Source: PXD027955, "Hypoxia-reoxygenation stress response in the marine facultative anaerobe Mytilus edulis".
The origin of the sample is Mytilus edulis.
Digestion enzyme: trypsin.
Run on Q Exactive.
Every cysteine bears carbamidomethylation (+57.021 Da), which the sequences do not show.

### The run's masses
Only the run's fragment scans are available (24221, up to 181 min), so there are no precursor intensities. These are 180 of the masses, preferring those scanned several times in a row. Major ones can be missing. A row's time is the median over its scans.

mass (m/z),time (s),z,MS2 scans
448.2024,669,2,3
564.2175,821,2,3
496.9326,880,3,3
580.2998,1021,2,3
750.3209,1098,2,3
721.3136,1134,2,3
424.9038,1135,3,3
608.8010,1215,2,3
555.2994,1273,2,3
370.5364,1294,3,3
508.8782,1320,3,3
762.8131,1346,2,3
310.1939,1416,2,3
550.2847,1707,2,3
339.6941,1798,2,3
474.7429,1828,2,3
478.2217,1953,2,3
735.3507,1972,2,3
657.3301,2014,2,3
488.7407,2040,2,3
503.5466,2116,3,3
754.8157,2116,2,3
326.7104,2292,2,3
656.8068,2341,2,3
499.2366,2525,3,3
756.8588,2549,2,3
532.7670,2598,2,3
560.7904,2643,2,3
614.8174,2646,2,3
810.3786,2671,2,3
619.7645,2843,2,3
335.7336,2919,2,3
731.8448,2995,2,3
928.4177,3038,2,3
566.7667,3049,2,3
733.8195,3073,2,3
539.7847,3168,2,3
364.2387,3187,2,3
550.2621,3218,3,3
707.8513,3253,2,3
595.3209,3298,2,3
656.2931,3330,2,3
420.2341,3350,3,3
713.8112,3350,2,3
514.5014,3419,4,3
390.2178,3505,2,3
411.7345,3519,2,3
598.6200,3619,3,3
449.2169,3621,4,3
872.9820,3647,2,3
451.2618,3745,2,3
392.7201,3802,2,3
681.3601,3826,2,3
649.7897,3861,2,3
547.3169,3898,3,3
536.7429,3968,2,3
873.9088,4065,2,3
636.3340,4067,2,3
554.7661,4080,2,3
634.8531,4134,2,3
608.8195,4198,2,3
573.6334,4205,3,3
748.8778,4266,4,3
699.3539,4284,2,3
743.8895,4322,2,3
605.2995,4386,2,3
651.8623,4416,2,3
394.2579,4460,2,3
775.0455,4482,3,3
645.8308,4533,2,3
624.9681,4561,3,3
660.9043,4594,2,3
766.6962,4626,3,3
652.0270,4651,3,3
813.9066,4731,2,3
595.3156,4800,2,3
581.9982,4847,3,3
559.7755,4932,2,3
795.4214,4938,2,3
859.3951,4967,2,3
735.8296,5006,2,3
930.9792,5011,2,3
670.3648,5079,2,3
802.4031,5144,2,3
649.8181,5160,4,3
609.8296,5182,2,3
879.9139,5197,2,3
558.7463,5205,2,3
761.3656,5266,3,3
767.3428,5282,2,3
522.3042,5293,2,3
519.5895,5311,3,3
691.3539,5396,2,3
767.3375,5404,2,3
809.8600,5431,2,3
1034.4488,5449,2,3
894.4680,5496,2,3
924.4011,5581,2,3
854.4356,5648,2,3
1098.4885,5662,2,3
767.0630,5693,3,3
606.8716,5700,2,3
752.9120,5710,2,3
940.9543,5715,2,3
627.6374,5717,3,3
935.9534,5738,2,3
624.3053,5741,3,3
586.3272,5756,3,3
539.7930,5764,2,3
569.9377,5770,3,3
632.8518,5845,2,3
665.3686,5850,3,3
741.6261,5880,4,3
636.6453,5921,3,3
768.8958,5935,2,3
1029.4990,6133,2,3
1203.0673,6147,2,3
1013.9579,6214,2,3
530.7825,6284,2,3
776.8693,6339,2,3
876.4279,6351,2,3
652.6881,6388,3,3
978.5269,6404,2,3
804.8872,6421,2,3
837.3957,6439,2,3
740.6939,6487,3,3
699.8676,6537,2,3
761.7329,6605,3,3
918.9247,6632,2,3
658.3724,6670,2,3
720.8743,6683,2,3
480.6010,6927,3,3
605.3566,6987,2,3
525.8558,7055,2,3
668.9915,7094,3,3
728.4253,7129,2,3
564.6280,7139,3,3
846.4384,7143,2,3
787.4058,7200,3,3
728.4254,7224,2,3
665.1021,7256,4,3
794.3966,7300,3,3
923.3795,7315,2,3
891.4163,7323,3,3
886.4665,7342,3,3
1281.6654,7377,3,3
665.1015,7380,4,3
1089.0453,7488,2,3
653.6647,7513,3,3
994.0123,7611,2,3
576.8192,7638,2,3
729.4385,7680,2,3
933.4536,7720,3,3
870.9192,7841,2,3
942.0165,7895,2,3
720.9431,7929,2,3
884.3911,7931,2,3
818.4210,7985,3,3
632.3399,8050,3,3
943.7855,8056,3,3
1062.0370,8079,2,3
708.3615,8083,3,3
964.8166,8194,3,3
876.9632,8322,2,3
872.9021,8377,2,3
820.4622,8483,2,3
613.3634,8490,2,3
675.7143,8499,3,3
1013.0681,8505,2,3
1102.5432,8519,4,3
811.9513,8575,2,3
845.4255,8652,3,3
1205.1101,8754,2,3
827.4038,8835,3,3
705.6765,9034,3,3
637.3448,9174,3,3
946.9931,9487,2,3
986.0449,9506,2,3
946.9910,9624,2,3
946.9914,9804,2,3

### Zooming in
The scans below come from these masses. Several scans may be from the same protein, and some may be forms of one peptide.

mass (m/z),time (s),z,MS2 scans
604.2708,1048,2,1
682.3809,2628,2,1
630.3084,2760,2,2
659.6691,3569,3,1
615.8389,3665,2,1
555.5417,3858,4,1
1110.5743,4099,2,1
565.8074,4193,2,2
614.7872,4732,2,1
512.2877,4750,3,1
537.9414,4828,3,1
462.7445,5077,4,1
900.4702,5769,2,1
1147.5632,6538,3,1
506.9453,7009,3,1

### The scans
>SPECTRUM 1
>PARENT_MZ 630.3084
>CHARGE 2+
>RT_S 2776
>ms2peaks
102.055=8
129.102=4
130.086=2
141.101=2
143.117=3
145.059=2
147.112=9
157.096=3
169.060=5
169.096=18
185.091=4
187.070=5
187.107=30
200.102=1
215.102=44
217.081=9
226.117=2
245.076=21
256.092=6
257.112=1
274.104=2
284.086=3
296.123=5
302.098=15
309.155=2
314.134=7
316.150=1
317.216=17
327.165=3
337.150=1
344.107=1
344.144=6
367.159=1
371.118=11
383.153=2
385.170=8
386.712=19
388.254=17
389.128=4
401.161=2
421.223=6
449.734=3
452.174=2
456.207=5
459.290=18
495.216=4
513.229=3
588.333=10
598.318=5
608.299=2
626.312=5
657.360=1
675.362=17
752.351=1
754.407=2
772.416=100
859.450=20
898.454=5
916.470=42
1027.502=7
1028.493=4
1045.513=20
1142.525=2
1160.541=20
Matches:
#1 VDEGSPSEAAGLK: 99%
Peak identities:
mz,ion
102.055,Imm-E
129.102,y1-H2O
130.086,y1-NH3
145.059,int GS
147.112,y1
157.096,int SP-CO
169.060,int EG-H2O
185.091,int SP
187.070,int EG
187.107,a2
200.102,int AAG
215.102,b2
217.081,int SE
245.076,int DE
256.092,int EGS-H2O
274.104,int EGS
284.086,int DEG-H2O
296.123,int PSE-H2O
302.098,int DEG
314.134,int PSE
316.150,a3
317.216,y3
344.144,b3
383.153,b4-H2O
385.170,int PSEA
386.712,y8 2+
388.254,y4
389.128,int DEGS
401.161,b4
421.223,y9-H2O 2+
449.734,y10-H2O 2+
456.207,int PSEAA
459.290,y5
513.229,int PSEAAG
588.333,y6
657.360,y7-H2O
675.362,y7
754.407,y8-H2O
772.416,y8
859.450,y9
898.454,y10-H2O
916.470,y10
1027.502,y11-H2O
1028.493,y11-NH3
1045.513,y11
1142.525,y12-H2O
1160.541,y12

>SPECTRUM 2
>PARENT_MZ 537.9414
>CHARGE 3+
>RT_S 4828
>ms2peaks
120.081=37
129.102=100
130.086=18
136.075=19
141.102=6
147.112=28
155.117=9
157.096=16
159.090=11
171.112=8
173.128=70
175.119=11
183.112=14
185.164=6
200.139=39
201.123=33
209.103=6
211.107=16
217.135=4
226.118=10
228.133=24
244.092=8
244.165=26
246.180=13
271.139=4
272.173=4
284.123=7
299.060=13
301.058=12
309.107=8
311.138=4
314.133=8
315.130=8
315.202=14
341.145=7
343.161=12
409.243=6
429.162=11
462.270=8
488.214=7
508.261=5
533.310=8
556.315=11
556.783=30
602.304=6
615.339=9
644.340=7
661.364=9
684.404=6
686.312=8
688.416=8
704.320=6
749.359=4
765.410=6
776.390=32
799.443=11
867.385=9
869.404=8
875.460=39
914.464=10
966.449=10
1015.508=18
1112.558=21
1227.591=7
Matches:
#1 GVNLDPTDDKFYVK at M+1: 99%
Peak identities:
mz,ion
120.081,Imm-F
129.102,a2
130.086,y1-NH3
136.075,Imm-Y
147.112,y1
157.096,b2
246.180,y2
271.139,b3
314.133,int DPT
343.161,int NLD
409.243,y3
429.162,int DPTD
508.261,y8 2+
556.315,y4
556.783,y9 2+
684.404,y5
704.320,int PTDDKF
914.464,y7
1015.508,y8
1112.558,y9
1227.591,y10

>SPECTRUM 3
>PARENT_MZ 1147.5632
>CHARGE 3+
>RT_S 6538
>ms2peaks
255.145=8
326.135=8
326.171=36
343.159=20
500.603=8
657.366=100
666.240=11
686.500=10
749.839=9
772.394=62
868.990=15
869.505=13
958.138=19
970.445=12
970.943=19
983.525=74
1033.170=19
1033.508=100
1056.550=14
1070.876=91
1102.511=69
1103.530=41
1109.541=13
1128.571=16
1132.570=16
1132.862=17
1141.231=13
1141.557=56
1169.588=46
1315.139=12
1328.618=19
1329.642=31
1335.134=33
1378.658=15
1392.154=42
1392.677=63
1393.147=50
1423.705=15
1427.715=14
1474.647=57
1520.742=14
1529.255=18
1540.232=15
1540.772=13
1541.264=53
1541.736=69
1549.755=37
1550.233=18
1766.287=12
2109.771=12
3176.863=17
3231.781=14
Matches:
#1 NDLPEVVYLTSIRPRPDEQDNTDDVQASPR at M+1: 60%
#2 other: 40%
Peak identities:
mz,ion
255.145,y2-NH3
326.135,b3-NH3
326.171,int DLP
343.159,b3
657.366,y6
772.394,y7
970.445,y17 2+
970.943,y17 2+ M+1
983.525,b17 2+
1070.876,y28 3+
1102.511,y10
1141.231,prec-H2O 3+
1141.557,prec-NH3 3+
1169.588,b20 2+
1328.618,y23-NH3 2+
1392.154,b24 2+
1427.715,y25-NH3 2+
1474.647,y13
1540.232,y27-H2O 2+
1540.772,y27-NH3 2+
1541.264,b27 2+

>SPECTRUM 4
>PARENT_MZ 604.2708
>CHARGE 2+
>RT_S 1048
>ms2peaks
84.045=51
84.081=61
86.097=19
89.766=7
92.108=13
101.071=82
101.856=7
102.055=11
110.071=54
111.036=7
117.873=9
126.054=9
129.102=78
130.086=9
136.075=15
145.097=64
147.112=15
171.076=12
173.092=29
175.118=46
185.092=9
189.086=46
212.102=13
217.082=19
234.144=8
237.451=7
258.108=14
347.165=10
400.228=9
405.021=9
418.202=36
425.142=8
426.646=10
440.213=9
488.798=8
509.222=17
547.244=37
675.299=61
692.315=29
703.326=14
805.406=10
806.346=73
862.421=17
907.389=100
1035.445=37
Matches:
#1 TAQTMQEAGDR: 99%
Peak identities:
mz,ion
84.045,Imm-E-H2O
101.071,Imm-Q
102.055,Imm-E
145.097,a2
173.092,b2
175.118,y1
258.108,int QE
347.165,y3
418.202,y4
509.222,y9-H2O 2+
547.244,y5
675.299,y6
806.346,y7
907.389,y8
1035.445,y9

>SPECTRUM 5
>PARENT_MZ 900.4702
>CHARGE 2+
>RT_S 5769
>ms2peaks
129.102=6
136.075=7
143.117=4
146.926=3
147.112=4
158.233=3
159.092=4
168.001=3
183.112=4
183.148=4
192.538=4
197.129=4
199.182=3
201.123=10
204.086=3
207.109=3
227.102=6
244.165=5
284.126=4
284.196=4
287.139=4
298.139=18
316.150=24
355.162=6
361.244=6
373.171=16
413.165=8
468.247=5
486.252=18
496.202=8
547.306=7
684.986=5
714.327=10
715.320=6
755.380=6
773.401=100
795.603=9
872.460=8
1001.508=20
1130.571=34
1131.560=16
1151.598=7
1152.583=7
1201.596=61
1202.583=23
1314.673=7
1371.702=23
Matches: no confident match

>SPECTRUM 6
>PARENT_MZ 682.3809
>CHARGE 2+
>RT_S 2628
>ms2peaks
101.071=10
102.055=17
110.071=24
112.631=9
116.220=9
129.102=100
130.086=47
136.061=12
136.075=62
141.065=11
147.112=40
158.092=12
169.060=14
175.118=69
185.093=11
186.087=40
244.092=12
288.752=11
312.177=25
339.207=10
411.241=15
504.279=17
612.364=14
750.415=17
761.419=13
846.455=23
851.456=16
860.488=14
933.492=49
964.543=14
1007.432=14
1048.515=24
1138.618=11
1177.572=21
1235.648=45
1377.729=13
Matches:
#1 KPSSLTFVGNSVK: 99%
Peak identities:
mz,ion
129.102,y1-H2O
130.086,y1-NH3
147.112,y1
504.279,y5
750.415,y7
761.419,b7
851.456,y8
860.488,b8
964.543,y9
1138.618,y11
1235.648,y12

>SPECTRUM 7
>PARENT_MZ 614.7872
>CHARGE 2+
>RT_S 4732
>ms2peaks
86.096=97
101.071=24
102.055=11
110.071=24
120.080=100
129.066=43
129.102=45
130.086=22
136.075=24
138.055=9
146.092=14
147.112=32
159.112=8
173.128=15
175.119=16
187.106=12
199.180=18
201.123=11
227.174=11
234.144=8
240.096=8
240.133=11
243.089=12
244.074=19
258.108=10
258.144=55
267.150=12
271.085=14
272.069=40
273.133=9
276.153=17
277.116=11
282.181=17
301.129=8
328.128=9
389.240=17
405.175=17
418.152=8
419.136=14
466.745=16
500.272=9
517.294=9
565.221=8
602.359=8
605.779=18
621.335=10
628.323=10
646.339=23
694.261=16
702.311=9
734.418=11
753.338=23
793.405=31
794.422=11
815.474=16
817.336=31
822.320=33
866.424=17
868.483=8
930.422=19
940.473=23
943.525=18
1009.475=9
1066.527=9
Matches:
#1 QCFFEQIEK: 99%
Peak identities:
mz,ion
86.096,Imm-L/I
101.071,a1
102.055,Imm-E
120.080,Imm-F
129.102,y1-H2O
130.086,y1-NH3
147.112,y1
240.096,int EQ-H2O
258.108,int EQ
258.144,y2-H2O
271.085,b2-H2O
272.069,b2-NH3
276.153,y2
277.116,int FE
389.240,y3
405.175,int FEQ
418.152,b3-H2O
419.136,b3-NH3
500.272,y4-NH3
517.294,y4
565.221,b4-H2O
605.779,prec-H2O 2+
628.323,y5-H2O
646.339,y5
694.261,b5-H2O
793.405,y6
822.320,b6-H2O
940.473,y7

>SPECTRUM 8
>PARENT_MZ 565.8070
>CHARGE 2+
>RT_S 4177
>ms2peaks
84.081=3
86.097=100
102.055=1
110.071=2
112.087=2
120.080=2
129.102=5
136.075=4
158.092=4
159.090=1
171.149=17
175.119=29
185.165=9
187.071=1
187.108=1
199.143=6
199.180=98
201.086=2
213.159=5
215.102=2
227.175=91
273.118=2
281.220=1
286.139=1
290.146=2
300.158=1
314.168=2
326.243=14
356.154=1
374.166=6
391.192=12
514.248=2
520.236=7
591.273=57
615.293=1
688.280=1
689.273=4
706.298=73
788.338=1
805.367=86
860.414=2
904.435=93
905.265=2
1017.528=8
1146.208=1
Matches:
#1 LLVVDAETDR: 99%
Peak identities:
mz,ion
86.097,Imm-L/I
102.055,Imm-E
112.087,Imm-R-NH3
158.092,y1-NH3
171.149,int VV-CO
175.119,y1
185.165,int LV-CO
187.071,int DA
187.108,int VD-CO
199.143,int VV
199.180,a2
201.086,int AE
213.159,int LV
215.102,int VD
227.175,b2
273.118,y2-NH3
286.139,int VDA
290.146,y2
314.168,int VVD
326.243,b3
374.166,y3-NH3
391.192,y3
520.236,y4
591.273,y5
689.273,y6-NH3
706.298,y6
788.338,y7-NH3
805.367,y7
904.435,y8
1017.528,y9

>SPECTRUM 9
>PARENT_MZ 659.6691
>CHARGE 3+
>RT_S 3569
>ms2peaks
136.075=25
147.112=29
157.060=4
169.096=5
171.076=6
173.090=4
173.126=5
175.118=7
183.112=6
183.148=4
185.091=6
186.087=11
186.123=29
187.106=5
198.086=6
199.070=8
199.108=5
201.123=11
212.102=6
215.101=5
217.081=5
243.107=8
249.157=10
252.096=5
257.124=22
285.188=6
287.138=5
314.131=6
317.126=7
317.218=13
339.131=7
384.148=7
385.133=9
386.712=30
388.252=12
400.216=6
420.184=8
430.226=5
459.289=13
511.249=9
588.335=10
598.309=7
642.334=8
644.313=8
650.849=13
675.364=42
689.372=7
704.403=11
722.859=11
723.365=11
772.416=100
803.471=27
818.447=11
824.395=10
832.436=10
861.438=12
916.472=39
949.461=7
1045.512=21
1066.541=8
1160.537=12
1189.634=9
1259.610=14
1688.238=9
Compared with scan 1, this peptide measures about 717.38 Da heavier. Recurring here: scan 1's y5, y6, y7, y8, y8 2+, y10, y11 and y12.
Matches:
#1 AGQYIGKVDEGSPSEAAGLK: 99%
Peak identities:
mz,ion
136.075,Imm-Y
147.112,y1
185.091,int SP
186.087,int GQ
186.123,int GK
187.106,int VD-CO
199.070,int SE-H2O
215.101,int VD
217.081,int SE
257.124,b3
314.131,int PSE
317.218,y3
386.712,y8 2+
388.252,y4
400.216,int GKVD
420.184,b4
430.226,y9 2+
459.289,y5
588.335,y6
675.364,y7
722.859,y15 2+
723.365,y15 2+ M+1
772.416,y8
916.472,y10
1045.512,y11
1160.537,y12
1259.610,y13

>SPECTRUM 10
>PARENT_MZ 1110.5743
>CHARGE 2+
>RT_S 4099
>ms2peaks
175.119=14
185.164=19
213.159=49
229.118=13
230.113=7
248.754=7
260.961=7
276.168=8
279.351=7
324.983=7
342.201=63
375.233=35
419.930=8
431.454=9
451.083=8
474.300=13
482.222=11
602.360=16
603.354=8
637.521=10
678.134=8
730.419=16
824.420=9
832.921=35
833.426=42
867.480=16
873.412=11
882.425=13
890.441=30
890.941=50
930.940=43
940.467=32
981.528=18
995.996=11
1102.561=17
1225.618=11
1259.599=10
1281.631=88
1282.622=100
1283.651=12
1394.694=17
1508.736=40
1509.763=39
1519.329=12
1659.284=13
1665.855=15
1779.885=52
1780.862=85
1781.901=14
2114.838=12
Matches:
#1 IVEVN(deam)GVNIGNENHQQVVTR: 85%
#2 IVEVNGVN(deam)IGNENHQQVVTR: 10%
Same sequence; the site is what is uncertain.
Peak identities (first sequence):
mz,ion
175.119,y1
185.164,a2
213.159,b2
229.118,int VE
276.168,y2
342.201,b3
375.233,y3
474.300,y4
602.360,y5
730.419,y6
824.420,y15-NH3 2+
832.921,y15 2+
833.426,y15 2+ M+1
867.480,y7
890.441,y16 2+
890.941,y16 2+ M+1
981.528,y8
995.996,y18-NH3 2+
1281.631,y11
1394.694,y12
1508.736,y13
1779.885,y16

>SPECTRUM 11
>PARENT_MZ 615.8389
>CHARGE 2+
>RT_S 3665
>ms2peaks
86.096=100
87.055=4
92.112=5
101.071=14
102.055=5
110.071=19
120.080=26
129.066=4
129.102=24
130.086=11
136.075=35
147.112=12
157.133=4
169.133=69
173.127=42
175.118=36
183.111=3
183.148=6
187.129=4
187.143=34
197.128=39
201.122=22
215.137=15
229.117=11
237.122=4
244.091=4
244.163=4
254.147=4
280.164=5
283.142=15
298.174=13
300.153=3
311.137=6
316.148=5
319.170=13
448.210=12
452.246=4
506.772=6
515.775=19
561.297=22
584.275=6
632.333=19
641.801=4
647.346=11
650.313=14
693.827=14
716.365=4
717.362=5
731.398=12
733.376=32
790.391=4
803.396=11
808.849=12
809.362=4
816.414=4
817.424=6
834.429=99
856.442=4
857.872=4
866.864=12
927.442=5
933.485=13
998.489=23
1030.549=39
Matches:
#1 SIPVTTAIESGR: 99%
Peak identities:
mz,ion
86.096,Imm-L/I
102.055,Imm-E
169.133,int PV-CO
173.127,a2
175.118,y1
183.111,b2-H2O
197.128,int PV
201.122,b2
280.164,b3-H2O
298.174,b3
319.170,y3
448.210,y4
506.772,y10-H2O 2+
515.775,y10 2+
561.297,y5
632.333,y6
733.376,y7
816.414,y8-H2O
834.429,y8
933.485,y9
1030.549,y10

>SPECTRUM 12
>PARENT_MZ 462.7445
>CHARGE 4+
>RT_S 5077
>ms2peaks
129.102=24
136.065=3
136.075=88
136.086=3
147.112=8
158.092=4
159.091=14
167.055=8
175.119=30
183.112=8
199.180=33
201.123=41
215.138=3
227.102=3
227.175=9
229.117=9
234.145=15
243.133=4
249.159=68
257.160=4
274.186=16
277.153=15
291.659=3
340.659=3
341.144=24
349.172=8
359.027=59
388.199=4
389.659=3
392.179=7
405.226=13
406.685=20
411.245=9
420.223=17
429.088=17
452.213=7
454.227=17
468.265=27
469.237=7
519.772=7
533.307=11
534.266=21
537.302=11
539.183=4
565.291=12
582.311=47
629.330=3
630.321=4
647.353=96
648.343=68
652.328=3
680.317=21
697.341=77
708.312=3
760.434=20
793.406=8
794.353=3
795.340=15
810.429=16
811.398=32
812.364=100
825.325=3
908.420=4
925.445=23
Matches:
#1 DLKPENILLDDNGHVR: 99%
Peak identities:
mz,ion
158.092,y1-NH3
175.119,y1
199.180,int IL-CO
201.123,a2
227.102,int PE
227.175,int IL
229.117,b2
257.160,y2-NH3
274.186,y2
291.659,y5 2+
340.659,y6-NH3 2+
341.144,int PEN
349.172,y6 2+
406.685,y7 2+
411.245,y3
454.227,int PENI
468.265,y4
469.237,int KPEN
519.772,y9 2+
565.291,b5-H2O
582.311,y5
680.317,b6-NH3
793.406,b7-NH3
794.353,y7-H2O
795.340,y7-NH3
810.429,b7
812.364,y7
908.420,y8-NH3
925.445,y8

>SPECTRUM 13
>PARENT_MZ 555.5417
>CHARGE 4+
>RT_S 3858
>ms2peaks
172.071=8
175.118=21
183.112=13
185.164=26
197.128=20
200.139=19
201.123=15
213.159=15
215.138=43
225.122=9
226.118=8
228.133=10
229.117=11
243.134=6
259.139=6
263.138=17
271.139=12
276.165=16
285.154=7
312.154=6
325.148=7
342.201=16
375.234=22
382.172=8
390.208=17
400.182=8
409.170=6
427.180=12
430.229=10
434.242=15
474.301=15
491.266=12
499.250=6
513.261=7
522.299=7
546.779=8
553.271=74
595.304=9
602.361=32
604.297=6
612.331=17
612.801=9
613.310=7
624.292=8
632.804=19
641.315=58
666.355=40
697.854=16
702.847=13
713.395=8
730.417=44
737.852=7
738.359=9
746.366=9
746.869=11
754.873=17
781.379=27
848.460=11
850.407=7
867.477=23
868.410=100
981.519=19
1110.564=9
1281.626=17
Against scan 10, this peptide measures about 1.00 Da lighter. Recurring here: that scan's y2, y3, y4, y5, y6, y7, y8 and y11.
Matches:
#1 IVEVNGVNIGNENHQQVVTR: 99%
Peak identities:
mz,ion
172.071,int NG
175.118,y1
183.112,int VT-H2O
185.164,a2
200.139,int NI-CO
201.123,int VT
213.159,b2
228.133,int NI
229.117,int VE
259.139,y2-NH3
271.139,int VNG
276.165,y2
285.154,int NIG
342.201,b3
375.234,y3
400.182,int EVNG
434.242,y7 2+
474.301,y4
491.266,y8 2+
546.779,y9-H2O 2+
595.304,b6-NH3
602.361,y5
604.297,y10-NH3 2+
612.331,b6
612.801,y10 2+
632.804,y11-NH3 2+
641.315,y11 2+
697.854,y12 2+
713.395,y6-NH3
730.417,y6
746.366,y13-NH3 2+
746.869,y13-NH3 2+ M+1
754.873,y13 2+
867.477,y7
981.519,y8
1110.564,y9
1281.626,y11

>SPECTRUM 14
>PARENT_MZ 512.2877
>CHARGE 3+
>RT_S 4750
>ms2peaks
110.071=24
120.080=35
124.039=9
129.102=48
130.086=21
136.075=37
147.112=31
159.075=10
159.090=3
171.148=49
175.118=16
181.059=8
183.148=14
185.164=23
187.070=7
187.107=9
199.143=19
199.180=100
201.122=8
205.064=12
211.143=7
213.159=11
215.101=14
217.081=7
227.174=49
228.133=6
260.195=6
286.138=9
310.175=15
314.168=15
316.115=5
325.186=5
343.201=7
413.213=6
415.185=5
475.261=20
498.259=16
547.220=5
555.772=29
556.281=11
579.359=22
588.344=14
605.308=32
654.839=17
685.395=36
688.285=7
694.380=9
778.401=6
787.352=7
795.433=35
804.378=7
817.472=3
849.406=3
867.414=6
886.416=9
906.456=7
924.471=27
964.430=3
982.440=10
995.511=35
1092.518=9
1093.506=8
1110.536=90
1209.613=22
Relative to scan 8, this peptide measures about 404.24 Da heavier. Recurring here: scan 8's b2. Moved by the same mass: scan 8's y1 to 579.359 (y4 here), y2 to 694.380 (y5 here), y3 to 795.433 (y6 here), y4 to 924.471 (y7 here), y5 to 995.511 (y8 here).
Matches:
#1 LLVVDAETDRIYK: 99%
Peak identities:
mz,ion
129.102,y1-H2O
130.086,y1-NH3
136.075,Imm-Y
147.112,y1
159.075,int DA-CO
171.148,int VV-CO
185.164,int LV-CO
187.070,int DA
187.107,int VD-CO
199.143,int VV
199.180,a2
213.159,int LV
215.101,int VD
217.081,int TD
227.174,b2
286.138,int VDA
310.175,y2
314.168,int VVD
316.115,int DAE
498.259,y8 2+
555.772,y9 2+
579.359,y4
605.308,y10 2+
654.839,y11 2+
694.380,y5
778.401,y6-NH3
795.433,y6
906.456,y7-H2O
924.471,y7
995.511,y8
1092.518,y9-H2O
1093.506,y9-NH3
1110.536,y9
1209.613,y10

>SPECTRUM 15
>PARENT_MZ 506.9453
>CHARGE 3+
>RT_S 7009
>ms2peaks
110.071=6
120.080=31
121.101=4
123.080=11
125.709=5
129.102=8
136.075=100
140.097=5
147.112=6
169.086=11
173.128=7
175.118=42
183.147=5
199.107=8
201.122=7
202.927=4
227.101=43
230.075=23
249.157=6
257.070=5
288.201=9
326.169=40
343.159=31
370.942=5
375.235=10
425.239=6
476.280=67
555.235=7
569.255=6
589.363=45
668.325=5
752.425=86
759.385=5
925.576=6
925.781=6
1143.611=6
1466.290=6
Matches:
#1 NDLPEVVYLTSIR: 99%
Peak identities:
mz,ion
136.075,Imm-Y
173.128,int SI-CO
175.118,y1
199.107,int PE-CO
201.122,int SI
227.101,int PE
230.075,b2
288.201,y2
326.169,int DLP
343.159,b3
375.235,y3
425.239,int PEVV
476.280,y4
569.255,b5
589.363,y5
668.325,b6
752.425,y6

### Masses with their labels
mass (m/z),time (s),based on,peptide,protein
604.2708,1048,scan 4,TAQTMQEAGDR,CARP (A0A8S3V3S3)
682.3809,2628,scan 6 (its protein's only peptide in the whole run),KPSSLTFVGNSVK,Uncharacterized protein (A0A8S3QI23) (rests on one peptide)
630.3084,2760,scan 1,VDEGSPSEAAGLK,SLC9A3R1 (A0A8S3PUB7)
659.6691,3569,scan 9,AGQYIGKVDEGSPSEAAGLK,SLC9A3R1 (A0A8S3PUB7)
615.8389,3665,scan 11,SIPVTTAIESGR,CARP (A0A8S3V3S3)
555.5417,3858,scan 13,IVEVNGVNIGNENHQQVVTR,SLC9A3R1 (A0A8S3PUB7)
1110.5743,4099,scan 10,IVEVN(deam)GVNIGNENHQQVVTR (site uncertain),SLC9A3R1 (A0A8S3PUB7)
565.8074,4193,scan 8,LLVVDAETDR,SLC9A3R1 (A0A8S3PUB7)
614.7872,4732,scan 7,QCFFEQIEK,TMED7 (A0A8S3UD45)
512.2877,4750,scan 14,LLVVDAETDRIYK,SLC9A3R1 (A0A8S3PUB7)
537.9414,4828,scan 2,GVNLDPTDDKFYVK at M+1,G protein-coupled receptor kinase (A0A8S3TJX5)
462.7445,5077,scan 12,DLKPENILLDDNGHVR,G protein-coupled receptor kinase (A0A8S3TJX5)
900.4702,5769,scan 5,no label,-
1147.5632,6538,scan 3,NDLPEVVYLTSIRPRPDEQDNTDDVQASPR at M+1 (uncertain),"SLC9A3R1 (A0A8S3PUB7), if the peptide is right"
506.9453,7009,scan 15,NDLPEVVYLTSIR,SLC9A3R1 (A0A8S3PUB7)

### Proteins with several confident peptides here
- Scans 1, 8, 9, 10, 13, 14 and 15: 6 peptides of SLC9A3R1 (MEDL_3036, A0A8S3PUB7). These scans cover residues 35-54, 59-78, 88-100 and 108-120 of its 531 residues. Scan 3 may belong here too.
- Scans 2 and 12: 2 peptides of G protein-coupled receptor kinase (MEDL_46527, A0A8S3TJX5). These scans cover residues 310-325 and 488-501 of its 571 residues.
- Scans 4 and 11: 2 peptides of CARP (MEDL_64383, A0A8S3V3S3). These scans cover residues 207-218 and 446-456 of its 557 residues.